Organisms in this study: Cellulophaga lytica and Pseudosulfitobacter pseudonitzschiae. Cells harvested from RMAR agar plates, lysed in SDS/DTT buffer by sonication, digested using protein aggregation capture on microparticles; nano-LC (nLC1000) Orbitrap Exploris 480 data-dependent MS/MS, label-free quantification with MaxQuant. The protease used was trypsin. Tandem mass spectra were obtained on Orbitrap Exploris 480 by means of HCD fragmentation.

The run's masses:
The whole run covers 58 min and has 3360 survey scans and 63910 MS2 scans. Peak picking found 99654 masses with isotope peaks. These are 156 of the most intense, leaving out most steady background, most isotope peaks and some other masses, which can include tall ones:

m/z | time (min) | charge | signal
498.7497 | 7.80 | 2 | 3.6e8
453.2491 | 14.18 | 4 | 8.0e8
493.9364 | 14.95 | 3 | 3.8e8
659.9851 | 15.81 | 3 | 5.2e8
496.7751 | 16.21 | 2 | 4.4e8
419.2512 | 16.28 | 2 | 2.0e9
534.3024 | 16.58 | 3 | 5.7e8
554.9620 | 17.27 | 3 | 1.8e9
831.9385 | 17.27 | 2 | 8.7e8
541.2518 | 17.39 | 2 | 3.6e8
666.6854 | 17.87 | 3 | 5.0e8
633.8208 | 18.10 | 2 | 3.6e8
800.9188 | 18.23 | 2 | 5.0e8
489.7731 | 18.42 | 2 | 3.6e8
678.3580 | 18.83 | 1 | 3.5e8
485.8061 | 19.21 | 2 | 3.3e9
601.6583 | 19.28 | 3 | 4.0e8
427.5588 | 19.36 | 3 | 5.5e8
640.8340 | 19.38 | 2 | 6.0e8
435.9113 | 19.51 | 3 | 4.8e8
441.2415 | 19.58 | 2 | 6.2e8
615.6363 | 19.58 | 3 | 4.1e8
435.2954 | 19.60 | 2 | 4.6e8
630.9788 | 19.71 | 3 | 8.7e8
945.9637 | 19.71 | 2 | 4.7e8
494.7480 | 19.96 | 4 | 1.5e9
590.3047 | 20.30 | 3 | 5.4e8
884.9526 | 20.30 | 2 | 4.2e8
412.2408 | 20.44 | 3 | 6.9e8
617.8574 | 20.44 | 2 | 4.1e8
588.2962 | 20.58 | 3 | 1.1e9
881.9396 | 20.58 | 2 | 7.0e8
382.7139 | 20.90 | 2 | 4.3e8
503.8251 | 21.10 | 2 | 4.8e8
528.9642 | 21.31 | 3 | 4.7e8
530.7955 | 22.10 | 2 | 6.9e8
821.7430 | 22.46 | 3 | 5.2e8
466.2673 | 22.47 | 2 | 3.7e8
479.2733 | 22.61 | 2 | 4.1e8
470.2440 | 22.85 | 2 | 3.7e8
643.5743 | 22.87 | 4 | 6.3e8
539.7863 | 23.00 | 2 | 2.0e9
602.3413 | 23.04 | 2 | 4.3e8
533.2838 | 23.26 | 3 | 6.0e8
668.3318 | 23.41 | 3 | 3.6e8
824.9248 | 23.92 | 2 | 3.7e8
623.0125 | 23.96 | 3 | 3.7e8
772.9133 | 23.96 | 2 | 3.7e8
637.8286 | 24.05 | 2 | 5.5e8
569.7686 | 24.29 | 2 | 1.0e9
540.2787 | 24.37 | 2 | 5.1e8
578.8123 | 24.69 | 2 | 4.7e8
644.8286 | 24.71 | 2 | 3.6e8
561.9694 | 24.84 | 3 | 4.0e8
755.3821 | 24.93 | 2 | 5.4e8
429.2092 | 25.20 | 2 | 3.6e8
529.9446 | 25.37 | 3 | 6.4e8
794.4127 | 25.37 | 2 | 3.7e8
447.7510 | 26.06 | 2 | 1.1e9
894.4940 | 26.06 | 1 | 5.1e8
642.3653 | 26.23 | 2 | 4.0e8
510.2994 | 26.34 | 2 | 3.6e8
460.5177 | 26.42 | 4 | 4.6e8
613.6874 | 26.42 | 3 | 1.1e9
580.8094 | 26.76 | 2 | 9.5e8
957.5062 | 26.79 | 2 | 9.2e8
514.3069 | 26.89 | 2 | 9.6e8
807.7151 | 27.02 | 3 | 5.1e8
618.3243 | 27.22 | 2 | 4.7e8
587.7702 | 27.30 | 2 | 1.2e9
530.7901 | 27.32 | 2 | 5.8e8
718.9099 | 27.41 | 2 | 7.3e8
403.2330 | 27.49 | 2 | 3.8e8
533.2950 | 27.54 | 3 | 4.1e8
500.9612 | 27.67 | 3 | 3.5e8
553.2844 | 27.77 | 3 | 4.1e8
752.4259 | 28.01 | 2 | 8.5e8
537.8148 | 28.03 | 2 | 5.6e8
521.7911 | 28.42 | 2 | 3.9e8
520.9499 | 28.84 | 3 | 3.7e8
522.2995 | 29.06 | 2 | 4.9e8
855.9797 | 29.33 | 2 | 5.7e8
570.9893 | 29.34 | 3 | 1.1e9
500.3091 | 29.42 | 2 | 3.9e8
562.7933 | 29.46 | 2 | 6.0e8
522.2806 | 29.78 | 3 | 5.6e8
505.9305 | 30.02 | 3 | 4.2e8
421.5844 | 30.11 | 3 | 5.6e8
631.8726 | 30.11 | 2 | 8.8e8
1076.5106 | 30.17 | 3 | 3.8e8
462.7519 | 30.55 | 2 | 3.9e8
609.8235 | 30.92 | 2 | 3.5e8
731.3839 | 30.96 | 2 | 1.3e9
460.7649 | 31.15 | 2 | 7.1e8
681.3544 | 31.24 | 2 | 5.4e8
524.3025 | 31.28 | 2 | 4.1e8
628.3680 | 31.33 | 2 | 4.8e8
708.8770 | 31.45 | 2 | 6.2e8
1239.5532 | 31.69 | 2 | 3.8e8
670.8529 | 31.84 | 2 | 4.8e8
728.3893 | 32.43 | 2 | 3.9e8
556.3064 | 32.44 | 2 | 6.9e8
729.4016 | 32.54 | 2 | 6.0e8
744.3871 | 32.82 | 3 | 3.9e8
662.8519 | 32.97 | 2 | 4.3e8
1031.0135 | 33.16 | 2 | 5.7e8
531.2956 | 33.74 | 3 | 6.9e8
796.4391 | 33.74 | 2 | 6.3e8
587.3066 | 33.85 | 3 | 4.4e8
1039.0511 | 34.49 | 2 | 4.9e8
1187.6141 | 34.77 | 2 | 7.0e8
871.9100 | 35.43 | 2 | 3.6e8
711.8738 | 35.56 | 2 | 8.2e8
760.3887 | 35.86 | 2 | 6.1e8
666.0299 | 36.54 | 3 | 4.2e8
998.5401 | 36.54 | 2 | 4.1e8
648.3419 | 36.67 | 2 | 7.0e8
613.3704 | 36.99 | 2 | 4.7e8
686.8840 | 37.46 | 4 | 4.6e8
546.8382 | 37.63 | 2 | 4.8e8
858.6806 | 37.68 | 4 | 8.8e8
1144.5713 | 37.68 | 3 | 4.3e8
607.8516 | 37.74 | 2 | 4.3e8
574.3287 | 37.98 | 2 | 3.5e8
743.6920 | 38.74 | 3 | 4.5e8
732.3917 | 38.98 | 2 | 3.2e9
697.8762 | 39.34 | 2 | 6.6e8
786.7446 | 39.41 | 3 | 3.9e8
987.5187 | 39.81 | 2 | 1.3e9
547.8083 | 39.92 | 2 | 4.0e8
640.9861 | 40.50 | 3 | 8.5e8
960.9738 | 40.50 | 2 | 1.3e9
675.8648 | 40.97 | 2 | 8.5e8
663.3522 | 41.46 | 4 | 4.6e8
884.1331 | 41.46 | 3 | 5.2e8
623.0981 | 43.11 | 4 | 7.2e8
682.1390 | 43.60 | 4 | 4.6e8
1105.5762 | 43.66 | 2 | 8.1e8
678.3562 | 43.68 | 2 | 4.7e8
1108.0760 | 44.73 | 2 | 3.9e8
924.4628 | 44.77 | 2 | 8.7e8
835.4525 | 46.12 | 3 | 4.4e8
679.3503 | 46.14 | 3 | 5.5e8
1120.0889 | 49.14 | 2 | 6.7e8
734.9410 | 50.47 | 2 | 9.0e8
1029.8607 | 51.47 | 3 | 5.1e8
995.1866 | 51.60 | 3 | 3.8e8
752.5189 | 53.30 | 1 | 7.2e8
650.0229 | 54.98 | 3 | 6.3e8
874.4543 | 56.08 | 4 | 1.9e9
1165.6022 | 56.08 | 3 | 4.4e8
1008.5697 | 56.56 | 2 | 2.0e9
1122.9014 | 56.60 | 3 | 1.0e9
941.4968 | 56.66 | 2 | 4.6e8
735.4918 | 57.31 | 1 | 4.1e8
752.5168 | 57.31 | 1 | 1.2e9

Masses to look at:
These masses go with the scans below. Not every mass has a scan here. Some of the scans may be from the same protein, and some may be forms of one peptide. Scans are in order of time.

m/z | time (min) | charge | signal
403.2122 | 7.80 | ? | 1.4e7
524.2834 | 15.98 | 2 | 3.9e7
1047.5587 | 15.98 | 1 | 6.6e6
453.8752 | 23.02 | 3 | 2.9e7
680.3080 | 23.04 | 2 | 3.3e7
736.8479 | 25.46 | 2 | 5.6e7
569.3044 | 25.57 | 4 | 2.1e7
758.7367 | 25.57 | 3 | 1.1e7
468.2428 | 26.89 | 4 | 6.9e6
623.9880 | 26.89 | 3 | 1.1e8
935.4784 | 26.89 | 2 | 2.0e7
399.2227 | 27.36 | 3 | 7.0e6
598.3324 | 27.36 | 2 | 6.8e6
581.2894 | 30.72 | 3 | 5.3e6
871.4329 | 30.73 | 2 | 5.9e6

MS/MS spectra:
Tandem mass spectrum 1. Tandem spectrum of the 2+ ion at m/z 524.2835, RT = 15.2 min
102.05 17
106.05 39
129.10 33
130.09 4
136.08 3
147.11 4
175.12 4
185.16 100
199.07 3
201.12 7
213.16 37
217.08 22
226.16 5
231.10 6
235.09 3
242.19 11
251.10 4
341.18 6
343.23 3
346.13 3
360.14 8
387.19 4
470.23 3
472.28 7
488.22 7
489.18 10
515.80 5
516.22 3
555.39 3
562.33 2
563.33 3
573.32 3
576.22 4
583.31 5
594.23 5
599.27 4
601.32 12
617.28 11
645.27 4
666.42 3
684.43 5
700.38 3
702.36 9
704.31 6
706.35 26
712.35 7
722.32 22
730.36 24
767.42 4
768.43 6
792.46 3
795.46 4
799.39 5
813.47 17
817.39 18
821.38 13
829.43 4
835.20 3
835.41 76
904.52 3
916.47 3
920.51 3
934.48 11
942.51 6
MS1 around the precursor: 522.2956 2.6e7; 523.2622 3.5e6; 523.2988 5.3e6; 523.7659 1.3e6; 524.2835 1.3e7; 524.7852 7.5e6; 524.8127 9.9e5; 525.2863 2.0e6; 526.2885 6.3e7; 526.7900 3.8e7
Fragment matches: 106.05 is y1, 235.09 is y2, 594.23 is y5, 722.32 is y6, 835.41 is y7, 934.48 is y8, 213.16 is b2, 684.43 is b6, 813.47 is b7, 217.08 is y2-18, 346.13 is y3-18, 576.22 is y5-18, 704.31 is y6-18, 817.39 is y7-18, 916.47 is y8-18, 666.42 is b6-18, 795.46 is b7-18, 185.16 is a2, 231.10 is TE internal, 242.19 is IK internal, 343.23 is IKT internal, 360.14 is TEE internal, 472.28 is IKTE internal, 102.05 is immonium E
Peptide: LVIKTEEES (prob. 99%)

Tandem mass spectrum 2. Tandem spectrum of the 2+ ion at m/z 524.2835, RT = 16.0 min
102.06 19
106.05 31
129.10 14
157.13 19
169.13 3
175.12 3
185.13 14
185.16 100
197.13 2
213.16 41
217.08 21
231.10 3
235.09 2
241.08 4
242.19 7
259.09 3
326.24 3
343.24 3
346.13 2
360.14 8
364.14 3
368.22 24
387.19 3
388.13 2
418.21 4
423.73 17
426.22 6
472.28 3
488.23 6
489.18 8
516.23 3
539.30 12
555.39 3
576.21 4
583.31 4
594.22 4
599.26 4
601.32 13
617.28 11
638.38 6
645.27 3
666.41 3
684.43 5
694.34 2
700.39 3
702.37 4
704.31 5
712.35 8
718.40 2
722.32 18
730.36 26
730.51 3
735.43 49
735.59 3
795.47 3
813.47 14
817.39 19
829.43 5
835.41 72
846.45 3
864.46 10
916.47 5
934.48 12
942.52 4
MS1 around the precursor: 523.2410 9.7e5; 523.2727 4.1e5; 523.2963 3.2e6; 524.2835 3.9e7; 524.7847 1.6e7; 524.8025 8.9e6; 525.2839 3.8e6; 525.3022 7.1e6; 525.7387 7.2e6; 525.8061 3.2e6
Same precursor as scan 1. Shared peaks include that scan's b6, b7, y1, y2, y5, y6, y7 and y8.
Fragment matches: 106.05 is y1, 235.09 is y2, 364.14 is y3, 594.22 is y5, 722.32 is y6, 835.41 is y7, 418.21 is y7^2, 934.48 is y8, 213.16 is b2, 326.24 is b3, 555.39 is b5, 684.43 is b6, 813.47 is b7, 942.52 is b8, 217.08 is y2-18, 346.13 is y3-18, 576.21 is y5-18, 704.31 is y6-18, 817.39 is y7-18, 916.47 is y8-18, 666.41 is b6-18, 795.47 is b7-18, 185.16 is a2, 231.10 is TE internal, 241.08 is EE-18 internal, 242.19 is IK internal, 259.09 is EE internal, 343.24 is IKT internal, 360.14 is TEE internal, 388.13 is EEE internal, 472.28 is IKTE internal, 488.23 is KTEE internal, 489.18 is TEEE internal, 102.06 is immonium E
Peptide: LVIKTEEES (prob. 99%)
Probable second peptide in the scan: ALEPVLNHR [z=2] - 175.12 is y1, 426.22 is y3, 539.30 is y4, 638.38 is y5, 735.43 is y6

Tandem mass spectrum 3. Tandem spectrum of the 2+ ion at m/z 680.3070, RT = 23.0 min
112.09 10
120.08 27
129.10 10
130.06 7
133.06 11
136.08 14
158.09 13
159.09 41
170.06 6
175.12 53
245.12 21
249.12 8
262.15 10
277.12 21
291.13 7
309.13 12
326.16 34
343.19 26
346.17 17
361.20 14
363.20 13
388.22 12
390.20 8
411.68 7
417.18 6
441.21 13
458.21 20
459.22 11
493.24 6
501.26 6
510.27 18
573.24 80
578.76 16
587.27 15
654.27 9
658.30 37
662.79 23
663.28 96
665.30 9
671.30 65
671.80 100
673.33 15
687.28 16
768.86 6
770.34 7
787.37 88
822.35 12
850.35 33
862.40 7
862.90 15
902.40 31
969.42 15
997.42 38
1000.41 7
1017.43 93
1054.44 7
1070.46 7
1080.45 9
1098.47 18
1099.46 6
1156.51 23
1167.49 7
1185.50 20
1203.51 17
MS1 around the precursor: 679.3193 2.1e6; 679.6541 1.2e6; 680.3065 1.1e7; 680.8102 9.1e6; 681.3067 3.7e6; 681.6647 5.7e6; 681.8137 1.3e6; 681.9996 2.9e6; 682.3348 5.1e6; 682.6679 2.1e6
Fragment matches: 175.12 is y1, 262.15 is y2, 363.20 is y3, 510.27 is y4, 673.33 is y5, 787.37 is y6, 902.40 is y7, 1017.43 is y8, 587.27 is y9^2, 343.19 is b2, 458.21 is b3, 573.24 is b4, 687.28 is b5, 850.35 is b6, 997.42 is b7, 1098.47 is b8, 1185.50 is b9, 158.09 is y1-17, 245.12 is y2-17, 346.17 is y3-17, 493.24 is y4-17, 770.34 is y6-17, 1000.41 is y8-17, 1156.51 is y9-17, 578.76 is y9-17^2, 326.16 is b2-17, 1080.45 is b8-18, 1167.49 is b9-18, 822.35 is a6, 969.42 is a7, 1070.46 is a8, 671.30 is parent-18^2, 671.80 is parent-17^2, 249.12 is FT internal, 112.09 is immonium R-17, 120.08 is immonium F, 136.08 is immonium Y, 159.09 is immonium W
Peptide: WRDDNYFTSR (prob. 99%)

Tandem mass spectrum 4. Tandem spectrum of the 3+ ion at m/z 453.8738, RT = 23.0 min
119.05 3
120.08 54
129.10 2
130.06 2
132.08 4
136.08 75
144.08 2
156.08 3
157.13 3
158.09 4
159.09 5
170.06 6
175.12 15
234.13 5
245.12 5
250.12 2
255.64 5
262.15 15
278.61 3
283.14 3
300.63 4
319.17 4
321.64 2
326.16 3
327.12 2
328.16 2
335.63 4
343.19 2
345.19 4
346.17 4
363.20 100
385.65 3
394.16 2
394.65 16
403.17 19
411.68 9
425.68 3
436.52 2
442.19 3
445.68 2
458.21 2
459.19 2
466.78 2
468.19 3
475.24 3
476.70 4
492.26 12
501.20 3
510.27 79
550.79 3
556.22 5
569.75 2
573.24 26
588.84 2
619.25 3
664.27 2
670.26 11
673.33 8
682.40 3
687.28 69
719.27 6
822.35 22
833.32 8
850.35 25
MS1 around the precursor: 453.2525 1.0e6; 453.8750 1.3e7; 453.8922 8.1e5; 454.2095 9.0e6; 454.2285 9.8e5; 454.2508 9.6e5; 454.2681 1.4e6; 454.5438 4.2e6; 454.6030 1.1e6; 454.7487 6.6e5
The same neutral mass as scan 3, at another charge and at about the same time. Recurring here: scan 3's b4, b5, b6, y1, y2, y3, y4 and y5.
Fragment matches: 175.12 is y1, 262.15 is y2, 363.20 is y3, 510.27 is y4, 255.64 is y4^2, 673.33 is y5, 343.19 is b2, 458.21 is b3, 573.24 is b4, 687.28 is b5, 850.35 is b6, 425.68 is b6^2, 158.09 is y1-17, 245.12 is y2-17, 345.19 is y3-18, 346.17 is y3-17, 492.26 is y4-18, 328.16 is y5-18^2, 326.16 is b2-17, 556.22 is b4-17, 278.61 is b4-17^2, 670.26 is b5-17, 335.63 is b5-17^2, 833.32 is b6-17, 822.35 is a6, 501.20 is RDDN internal, 120.08 is immonium F, 136.08 is immonium Y, 159.09 is immonium W
Peptide: WRDDNYFTSR (prob. 99%)

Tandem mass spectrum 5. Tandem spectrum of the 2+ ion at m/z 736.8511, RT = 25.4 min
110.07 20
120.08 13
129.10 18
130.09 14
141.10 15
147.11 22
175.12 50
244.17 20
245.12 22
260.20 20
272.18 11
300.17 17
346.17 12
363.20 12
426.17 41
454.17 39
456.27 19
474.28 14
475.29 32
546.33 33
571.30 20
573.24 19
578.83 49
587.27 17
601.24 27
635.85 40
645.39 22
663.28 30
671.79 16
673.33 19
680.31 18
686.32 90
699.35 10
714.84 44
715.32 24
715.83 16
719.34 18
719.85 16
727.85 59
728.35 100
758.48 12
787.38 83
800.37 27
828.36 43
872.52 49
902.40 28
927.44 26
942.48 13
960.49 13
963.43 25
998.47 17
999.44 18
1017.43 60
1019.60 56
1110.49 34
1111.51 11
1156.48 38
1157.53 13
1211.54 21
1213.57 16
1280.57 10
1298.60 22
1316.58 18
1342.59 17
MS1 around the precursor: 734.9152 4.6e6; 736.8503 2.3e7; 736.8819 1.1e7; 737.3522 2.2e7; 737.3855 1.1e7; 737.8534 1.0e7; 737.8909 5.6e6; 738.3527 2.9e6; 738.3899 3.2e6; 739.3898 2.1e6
Compared with scan 4, the neutral mass is about 113.09 Da heavier. Recurring here: scan 4's y1, y3 and y5. Shifted by that mass: scan 4's b2 to 456.27 (b3 here), b3 to 571.30 (b4 here), b4 to 686.32 (b5 here), b5 to 800.37 (b6 here), b6 to 963.43 (b7 here).
Fragment matches: 175.12 is y1, 363.20 is y3, 673.33 is y5, 787.38 is y6, 902.40 is y7, 1017.43 is y8, 587.27 is y9^2, 680.31 is y10^2, 300.17 is b2, 456.27 is b3, 571.30 is b4, 686.32 is b5, 800.37 is b6, 963.43 is b7, 1110.49 is b8, 1211.54 is b9, 1298.60 is b10, 245.12 is y2-17, 346.17 is y3-17, 1342.59 is y10-17, 671.79 is y10-17^2, 1280.57 is b10-18, 272.18 is a2, 727.85 is parent-18^2, 573.24 is WRDD internal, 120.08 is immonium F, 728.35 is parent-18^2 M+1
Peptide: IWRDDNYFTSR (prob. 99%)
Probable second peptide in the scan: SDNHFNIVASQLK [z=2] - 147.11 is y1, 260.20 is y2, 454.17 is b4, 475.29 is y4, 546.33 is y5, 601.24 is b5, 645.39 is y6, 758.48 is y7, 828.36 is b7, 872.52 is y8, 927.44 is b8, 998.47 is b9, 1213.57 is b11

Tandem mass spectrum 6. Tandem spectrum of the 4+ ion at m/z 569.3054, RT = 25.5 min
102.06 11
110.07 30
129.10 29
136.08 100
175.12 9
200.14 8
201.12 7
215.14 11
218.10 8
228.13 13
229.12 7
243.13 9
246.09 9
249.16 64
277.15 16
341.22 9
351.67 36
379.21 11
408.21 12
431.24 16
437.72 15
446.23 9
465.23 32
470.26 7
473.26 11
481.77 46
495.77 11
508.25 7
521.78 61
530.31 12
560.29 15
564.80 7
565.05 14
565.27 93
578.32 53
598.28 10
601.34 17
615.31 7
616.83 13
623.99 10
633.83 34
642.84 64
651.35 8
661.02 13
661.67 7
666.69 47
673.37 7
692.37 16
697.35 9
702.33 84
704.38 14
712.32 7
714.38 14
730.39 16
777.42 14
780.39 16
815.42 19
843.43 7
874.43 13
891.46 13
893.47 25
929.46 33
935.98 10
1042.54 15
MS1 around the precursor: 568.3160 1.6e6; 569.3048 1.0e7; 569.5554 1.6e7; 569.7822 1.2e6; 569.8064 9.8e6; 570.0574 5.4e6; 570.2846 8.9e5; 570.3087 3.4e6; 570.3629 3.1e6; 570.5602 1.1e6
Fragment matches: 175.12 is y1, 379.21 is y3, 508.25 is y4, 565.27 is y5, 702.33 is y6, 351.67 is y6^2, 815.42 is y7, 408.21 is y7^2, 929.46 is y8, 465.23 is y8^2, 1042.54 is y9, 521.78 is y9^2, 578.32 is y10^2, 642.84 is y11^2, 692.37 is y12^2, 623.99 is y16^3, 666.69 is y17^3, 704.38 is y18^3, 277.15 is b2, 777.42 is b6, 891.46 is b7, 446.23 is b7^2, 495.77 is b8^2, 560.29 is b9^2, 616.83 is b10^2, 673.37 is b11^2, 730.39 is b12^2, 633.83 is y11-18^2, 874.43 is b7-17, 437.72 is b7-17^2, 249.16 is a2, 564.80 is parent-18^4, 565.05 is parent-17^4, 200.14 is LN-28 internal, 201.12 is VE-28 internal, 215.14 is EI-28 internal, 228.13 is LN internal, 229.12 is VE internal, 243.13 is EI internal, 341.22 is ILN internal, 470.26 is EILN internal, 102.06 is immonium E, 110.07 is immonium H, 136.08 is immonium Y
Peptide: YLKKDENVEILNIHGEGFR (prob. 99%)

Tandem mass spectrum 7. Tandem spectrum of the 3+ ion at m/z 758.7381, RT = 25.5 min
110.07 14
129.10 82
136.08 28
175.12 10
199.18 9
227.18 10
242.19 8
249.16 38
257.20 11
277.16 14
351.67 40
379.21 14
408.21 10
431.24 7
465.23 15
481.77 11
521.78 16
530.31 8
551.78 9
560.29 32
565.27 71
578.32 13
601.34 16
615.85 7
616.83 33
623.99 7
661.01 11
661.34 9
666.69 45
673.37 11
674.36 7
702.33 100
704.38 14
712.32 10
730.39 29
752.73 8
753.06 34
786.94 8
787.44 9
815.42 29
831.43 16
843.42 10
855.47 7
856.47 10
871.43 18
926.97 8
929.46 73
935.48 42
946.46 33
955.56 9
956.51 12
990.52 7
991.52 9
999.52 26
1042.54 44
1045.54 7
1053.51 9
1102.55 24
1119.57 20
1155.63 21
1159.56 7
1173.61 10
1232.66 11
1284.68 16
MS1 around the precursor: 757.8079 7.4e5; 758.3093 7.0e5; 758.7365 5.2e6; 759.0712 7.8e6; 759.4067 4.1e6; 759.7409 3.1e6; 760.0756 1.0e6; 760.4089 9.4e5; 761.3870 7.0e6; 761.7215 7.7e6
The same neutral mass as scan 6, at another charge and at about the same time. The peaks in common include scan 6's y8, y8^2, y9, y9^2, y10^2, y16^3, y17^3 and y18^3.
Fragment matches: 175.12 is y1, 379.21 is y3, 565.27 is y5, 702.33 is y6, 351.67 is y6^2, 815.42 is y7, 408.21 is y7^2, 929.46 is y8, 465.23 is y8^2, 1042.54 is y9, 521.78 is y9^2, 1155.63 is y10, 578.32 is y10^2, 1284.68 is y11, 871.43 is y15^2, 935.48 is y16^2, 623.99 is y16^3, 999.52 is y17^2, 666.69 is y17^3, 704.38 is y18^3, 277.16 is b2, 990.52 is b8, 1119.57 is b9, 560.29 is b9^2, 1232.66 is b10, 616.83 is b10^2, 673.37 is b11^2, 730.39 is b12^2, 786.94 is b13^2, 855.47 is b14^2, 926.97 is y16-17^2, 249.16 is a2, 752.73 is parent-18^3, 753.06 is parent-17^3, 199.18 is IL-28 internal, 227.18 is IL internal, 242.19 is LK internal, 257.20 is KK internal, 110.07 is immonium H, 136.08 is immonium Y, 787.44 is b13^2 M+1, 991.52 is b8 M+1
Peptide: YLKKDENVEILNIHGEGFR (prob. 99%)

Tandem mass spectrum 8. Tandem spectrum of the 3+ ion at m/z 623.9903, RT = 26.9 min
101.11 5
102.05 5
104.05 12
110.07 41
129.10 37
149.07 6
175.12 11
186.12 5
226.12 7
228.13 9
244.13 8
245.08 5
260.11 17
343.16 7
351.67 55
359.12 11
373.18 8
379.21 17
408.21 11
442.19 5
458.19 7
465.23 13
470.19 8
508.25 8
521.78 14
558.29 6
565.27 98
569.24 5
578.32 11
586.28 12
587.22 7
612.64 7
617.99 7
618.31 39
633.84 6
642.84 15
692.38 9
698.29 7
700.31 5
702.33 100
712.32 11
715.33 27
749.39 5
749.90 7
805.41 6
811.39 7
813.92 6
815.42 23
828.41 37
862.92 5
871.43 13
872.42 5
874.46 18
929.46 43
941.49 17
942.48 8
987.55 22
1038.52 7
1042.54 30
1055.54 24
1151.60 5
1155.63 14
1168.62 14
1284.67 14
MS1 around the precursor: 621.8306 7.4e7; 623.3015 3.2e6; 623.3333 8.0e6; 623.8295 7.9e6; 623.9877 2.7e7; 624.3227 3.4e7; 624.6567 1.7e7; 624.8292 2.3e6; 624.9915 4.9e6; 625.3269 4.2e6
Against scan 7, the neutral mass is about 404.24 Da lighter. The peaks in common include that scan's y8, y8^2, y9, y9^2, y10, y10^2, y11 and y15^2. Shifted by that mass: that scan's b8 to 586.28 (b5 here), b9 to 715.33 (b6 here), b10 to 828.41 (b7 here).
Fragment matches: 175.12 is y1, 379.21 is y3, 508.25 is y4, 565.27 is y5, 702.33 is y6, 351.67 is y6^2, 815.42 is y7, 408.21 is y7^2, 929.46 is y8, 465.23 is y8^2, 1042.54 is y9, 521.78 is y9^2, 1155.63 is y10, 578.32 is y10^2, 1284.67 is y11, 642.84 is y11^2, 692.38 is y12^2, 813.92 is y14^2, 871.43 is y15^2, 244.13 is b2, 373.18 is b3, 586.28 is b5, 715.33 is b6, 828.41 is b7, 941.49 is b8, 1055.54 is b9, 1168.62 is b10, 343.16 is y6-17^2, 633.84 is y11-18^2, 805.41 is y14-17^2, 862.92 is y15-17^2, 226.12 is b2-18, 470.19 is b4-17, 698.29 is b6-17, 811.39 is b7-17, 1151.60 is b10-17, 101.11 is a1, 558.29 is a5, 617.99 is parent-18^3, 618.31 is parent-17^3, 228.13 is LN internal, 245.08 is DE internal, 359.12 is DEN internal, 458.19 is DENV internal, 102.05 is immonium E, 110.07 is immonium H
Peptide: KDENVEILNIHGEGFR (prob. 99%)

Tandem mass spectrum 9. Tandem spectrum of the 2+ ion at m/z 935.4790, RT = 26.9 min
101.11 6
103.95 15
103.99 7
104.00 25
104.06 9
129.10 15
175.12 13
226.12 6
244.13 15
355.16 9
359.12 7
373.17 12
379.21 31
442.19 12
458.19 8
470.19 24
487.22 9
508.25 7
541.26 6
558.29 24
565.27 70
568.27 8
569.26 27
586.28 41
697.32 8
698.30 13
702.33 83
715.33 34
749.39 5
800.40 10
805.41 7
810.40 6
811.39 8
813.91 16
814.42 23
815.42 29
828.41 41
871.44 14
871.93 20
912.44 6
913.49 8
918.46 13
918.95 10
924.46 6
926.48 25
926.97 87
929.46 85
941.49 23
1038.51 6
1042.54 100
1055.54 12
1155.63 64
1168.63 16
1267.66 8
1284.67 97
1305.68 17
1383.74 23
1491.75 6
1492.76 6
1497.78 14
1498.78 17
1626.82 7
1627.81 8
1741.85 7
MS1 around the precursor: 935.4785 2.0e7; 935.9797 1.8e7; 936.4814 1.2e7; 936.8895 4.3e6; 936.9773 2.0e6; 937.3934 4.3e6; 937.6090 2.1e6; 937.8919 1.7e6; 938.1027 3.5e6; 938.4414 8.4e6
Same neutral mass as scan 8, at another charge and at about the same time. Shared peaks include scan 8's y6, y7, y8, y9, y10, y11, y14^2 and y15^2.
Fragment matches: 175.12 is y1, 379.21 is y3, 508.25 is y4, 565.27 is y5, 702.33 is y6, 815.42 is y7, 929.46 is y8, 1042.54 is y9, 1155.63 is y10, 1284.67 is y11, 1383.74 is y12, 1497.78 is y13, 749.39 is y13^2, 1626.82 is y14, 813.91 is y14^2, 1741.85 is y15, 871.44 is y15^2, 244.13 is b2, 373.17 is b3, 487.22 is b4, 586.28 is b5, 715.33 is b6, 828.41 is b7, 941.49 is b8, 1055.54 is b9, 1168.63 is b10, 1305.68 is b11, 1491.75 is b13, 912.44 is y8-17, 805.41 is y14-17^2, 226.12 is b2-18, 355.16 is b3-18, 470.19 is b4-17, 568.27 is b5-18, 569.26 is b5-17, 697.32 is b6-18, 698.30 is b6-17, 810.40 is b7-18, 811.39 is b7-17, 924.46 is b8-17, 1038.51 is b9-17, 101.11 is a1, 558.29 is a5, 926.48 is parent-18^2, 926.97 is parent-17^2, 359.12 is DEN internal, 458.19 is DENV internal, 814.42 is y14^2 M+1, 1492.76 is b13 M+1, 1498.78 is y13 M+1, 1627.81 is y14 M+1
Peptide: KDENVEILNIHGEGFR (prob. 99%)

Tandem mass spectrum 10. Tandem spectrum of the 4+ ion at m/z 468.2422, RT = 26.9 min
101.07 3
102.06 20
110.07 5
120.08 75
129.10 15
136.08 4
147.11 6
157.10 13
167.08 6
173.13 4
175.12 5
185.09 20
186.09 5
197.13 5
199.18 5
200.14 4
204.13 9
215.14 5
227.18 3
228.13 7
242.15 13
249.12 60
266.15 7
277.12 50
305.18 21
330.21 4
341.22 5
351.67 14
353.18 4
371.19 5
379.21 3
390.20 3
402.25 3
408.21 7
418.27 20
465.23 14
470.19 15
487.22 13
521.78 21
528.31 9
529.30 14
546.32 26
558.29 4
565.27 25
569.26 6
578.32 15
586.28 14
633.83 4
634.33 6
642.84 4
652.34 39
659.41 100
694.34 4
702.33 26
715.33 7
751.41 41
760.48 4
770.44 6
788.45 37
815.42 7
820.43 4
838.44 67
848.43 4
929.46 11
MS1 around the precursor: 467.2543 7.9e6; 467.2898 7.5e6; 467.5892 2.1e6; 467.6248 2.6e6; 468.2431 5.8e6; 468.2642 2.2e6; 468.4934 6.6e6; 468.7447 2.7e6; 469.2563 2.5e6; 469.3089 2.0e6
The same neutral mass as scan 9, in a different charge state and at about the same time. Shared peaks include scan 9's b5, b6, y1, y3, y5, y6, y7 and y8.
Fragment matches: 175.12 is y1, 379.21 is y3, 565.27 is y5, 702.33 is y6, 351.67 is y6^2, 815.42 is y7, 408.21 is y7^2, 929.46 is y8, 465.23 is y8^2, 521.78 is y9^2, 578.32 is y10^2, 642.84 is y11^2, 487.22 is b4, 586.28 is b5, 715.33 is b6, 848.43 is b15^2, 633.83 is y11-18^2, 634.33 is y11-17^2, 470.19 is b4-17, 569.26 is b5-17, 558.29 is a5, 341.22 is ILN internal, 102.06 is immonium E, 110.07 is immonium H, 120.08 is immonium F
Peptide: KDENVEILNIHGEGFR (prob. 99%)

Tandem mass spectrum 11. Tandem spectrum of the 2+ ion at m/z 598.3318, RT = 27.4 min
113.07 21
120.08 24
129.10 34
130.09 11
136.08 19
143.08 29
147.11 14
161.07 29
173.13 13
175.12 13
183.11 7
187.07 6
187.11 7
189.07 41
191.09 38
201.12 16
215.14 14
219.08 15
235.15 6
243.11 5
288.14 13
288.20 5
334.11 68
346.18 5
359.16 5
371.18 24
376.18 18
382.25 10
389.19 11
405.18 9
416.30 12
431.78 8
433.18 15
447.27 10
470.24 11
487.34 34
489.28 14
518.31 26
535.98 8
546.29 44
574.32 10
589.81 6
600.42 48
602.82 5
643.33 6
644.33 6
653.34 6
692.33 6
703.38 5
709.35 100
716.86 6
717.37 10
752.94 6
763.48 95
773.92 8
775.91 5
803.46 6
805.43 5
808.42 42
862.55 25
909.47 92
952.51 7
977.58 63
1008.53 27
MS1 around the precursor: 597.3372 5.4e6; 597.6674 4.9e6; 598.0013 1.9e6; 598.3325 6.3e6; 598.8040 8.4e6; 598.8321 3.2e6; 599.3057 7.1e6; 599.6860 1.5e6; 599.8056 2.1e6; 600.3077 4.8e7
Fragment matches: 175.12 is y1, 288.20 is y2, 416.30 is y3, 487.34 is y4, 600.42 is y5, 763.48 is y6, 382.25 is y6^2, 862.55 is y7, 431.78 is y7^2, 977.58 is y8, 219.08 is b2, 334.11 is b3, 433.18 is b4, 191.09 is a2, 405.18 is a4, 136.08 is immonium Y
Peptide: SMDVYIAKLR (prob. 99%)
Probable second peptide in the scan: GMVTVYGLNDK [z=2] - 147.11 is y1, 189.07 is b2, 288.14 is b3, 376.18 is y3, 389.19 is b4, 546.29 is y5, 709.35 is y6, 808.42 is y7, 909.47 is y8, 1008.53 is y9

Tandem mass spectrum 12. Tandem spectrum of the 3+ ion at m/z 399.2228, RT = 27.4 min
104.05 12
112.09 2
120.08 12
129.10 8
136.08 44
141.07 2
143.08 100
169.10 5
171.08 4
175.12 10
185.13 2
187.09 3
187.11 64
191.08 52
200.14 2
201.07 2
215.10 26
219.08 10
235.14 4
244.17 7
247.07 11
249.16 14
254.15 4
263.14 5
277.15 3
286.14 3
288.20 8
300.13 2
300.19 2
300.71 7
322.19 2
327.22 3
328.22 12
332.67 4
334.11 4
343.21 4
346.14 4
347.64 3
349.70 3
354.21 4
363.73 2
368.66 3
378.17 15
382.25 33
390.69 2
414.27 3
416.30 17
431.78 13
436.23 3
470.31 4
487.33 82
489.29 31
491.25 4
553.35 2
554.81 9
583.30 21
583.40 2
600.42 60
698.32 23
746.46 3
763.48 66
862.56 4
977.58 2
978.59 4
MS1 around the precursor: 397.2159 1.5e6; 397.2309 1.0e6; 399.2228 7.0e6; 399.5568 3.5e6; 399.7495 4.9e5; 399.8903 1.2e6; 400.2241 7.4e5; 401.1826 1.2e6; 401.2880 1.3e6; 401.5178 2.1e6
Same neutral mass as scan 11, at another charge and at about the same time. Shared peaks include scan 11's y3, y4, y5, y6, y6^2, y7, y7^2 and y8.
Fragment matches: 175.12 is y1, 288.20 is y2, 416.30 is y3, 487.33 is y4, 600.42 is y5, 300.71 is y5^2, 763.48 is y6, 382.25 is y6^2, 862.56 is y7, 431.78 is y7^2, 977.58 is y8, 489.29 is y8^2, 554.81 is y9^2, 219.08 is b2, 334.11 is b3, 200.14 is y3-17^2, 470.31 is y4-17, 583.40 is y5-17, 746.46 is y6-17, 201.07 is b2-18, 191.08 is a2, 185.13 is IA internal, 187.11 is DV-28 internal, 215.10 is DV internal, 235.14 is VY-28 internal, 247.07 is MD internal, 249.16 is YI-28 internal, 263.14 is VY internal, 277.15 is YI internal, 346.14 is MDV internal, 378.17 is DVY internal, 491.25 is DVYI internal, 104.05 is immonium M, 112.09 is immonium R-17, 136.08 is immonium Y
Peptide: SMDVYIAKLR (prob. 99%)

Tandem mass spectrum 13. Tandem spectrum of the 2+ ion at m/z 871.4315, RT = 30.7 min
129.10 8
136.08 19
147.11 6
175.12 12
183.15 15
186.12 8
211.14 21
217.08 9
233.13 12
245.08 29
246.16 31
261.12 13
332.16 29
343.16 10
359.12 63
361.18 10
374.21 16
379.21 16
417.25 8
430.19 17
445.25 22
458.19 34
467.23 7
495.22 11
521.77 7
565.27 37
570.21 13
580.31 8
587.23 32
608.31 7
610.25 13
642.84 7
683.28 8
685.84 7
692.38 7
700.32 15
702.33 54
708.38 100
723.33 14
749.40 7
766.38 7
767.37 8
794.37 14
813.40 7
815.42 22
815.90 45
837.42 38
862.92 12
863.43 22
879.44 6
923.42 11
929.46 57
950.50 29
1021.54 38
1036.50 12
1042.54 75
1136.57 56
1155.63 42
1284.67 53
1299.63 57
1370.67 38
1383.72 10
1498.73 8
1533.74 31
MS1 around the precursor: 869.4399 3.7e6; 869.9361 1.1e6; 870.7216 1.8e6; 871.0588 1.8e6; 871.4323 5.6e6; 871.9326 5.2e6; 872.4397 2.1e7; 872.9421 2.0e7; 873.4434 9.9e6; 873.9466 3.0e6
Compared with scan 10, the neutral mass is about 128.09 Da lighter. The peaks in common include scan 10's y1, y3, y5, y6, y7, y8, y9^2 and y11^2. Shifted by that mass: that scan's b4 to 359.12 (b3 here), b5 to 458.19 (b4 here), b6 to 587.23 (b5 here).
Fragment matches: 175.12 is y1, 379.21 is y3, 565.27 is y5, 702.33 is y6, 815.42 is y7, 929.46 is y8, 1042.54 is y9, 521.77 is y9^2, 1155.63 is y10, 1284.67 is y11, 642.84 is y11^2, 692.38 is y12^2, 749.40 is y13^2, 245.08 is b2, 359.12 is b3, 458.19 is b4, 587.23 is b5, 700.32 is b6, 813.40 is b7, 570.21 is b5-17, 683.28 is b6-17, 217.08 is a2, 430.19 is a4, 862.92 is parent-17^2, 343.16 is ENV internal, 863.43 is parent-17^2 M+1
Peptide: DENVEILNIHGEGFR (prob. 99%)

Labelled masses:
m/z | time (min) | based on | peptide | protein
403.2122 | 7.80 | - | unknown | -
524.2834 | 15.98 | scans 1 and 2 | LVIKTEEES | Two component transcriptional regulator, winged helix family (F0RF83)
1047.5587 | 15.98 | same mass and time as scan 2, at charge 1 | LVIKTEEES | Two component transcriptional regulator, winged helix family (F0RF83)
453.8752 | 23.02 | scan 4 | WRDDNYFTSR | Two component transcriptional regulator, winged helix family (F0RF83)
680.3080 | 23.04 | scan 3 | WRDDNYFTSR | Two component transcriptional regulator, winged helix family (F0RF83)
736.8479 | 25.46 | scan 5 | IWRDDNYFTSR | Two component transcriptional regulator, winged helix family (F0RF83)
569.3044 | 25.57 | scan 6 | YLKKDENVEILNIHGEGFR | Two component transcriptional regulator, winged helix family (F0RF83)
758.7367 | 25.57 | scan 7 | YLKKDENVEILNIHGEGFR | Two component transcriptional regulator, winged helix family (F0RF83)
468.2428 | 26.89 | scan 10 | KDENVEILNIHGEGFR | Two component transcriptional regulator, winged helix family (F0RF83)
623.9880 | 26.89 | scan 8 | KDENVEILNIHGEGFR | Two component transcriptional regulator, winged helix family (F0RF83)
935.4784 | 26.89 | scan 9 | KDENVEILNIHGEGFR | Two component transcriptional regulator, winged helix family (F0RF83)
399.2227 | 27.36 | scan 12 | SMDVYIAKLR | Two component transcriptional regulator, winged helix family (F0RF83)
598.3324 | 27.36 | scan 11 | SMDVYIAKLR | Two component transcriptional regulator, winged helix family (F0RF83)
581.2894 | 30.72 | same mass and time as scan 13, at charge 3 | DENVEILNIHGEGFR | Two component transcriptional regulator, winged helix family (F0RF83)
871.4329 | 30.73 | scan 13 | DENVEILNIHGEGFR | Two component transcriptional regulator, winged helix family (F0RF83)

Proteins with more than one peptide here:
- Scans 1, 2, 3, 4, 5, 6, 7, 8, 9, 10, 11, 12 and 13: 7 peptides of Two component transcriptional regulator, winged helix family (Celly_3283, F0RF83). These scans cover residues 189-209 and 211-238 of its 238 residues.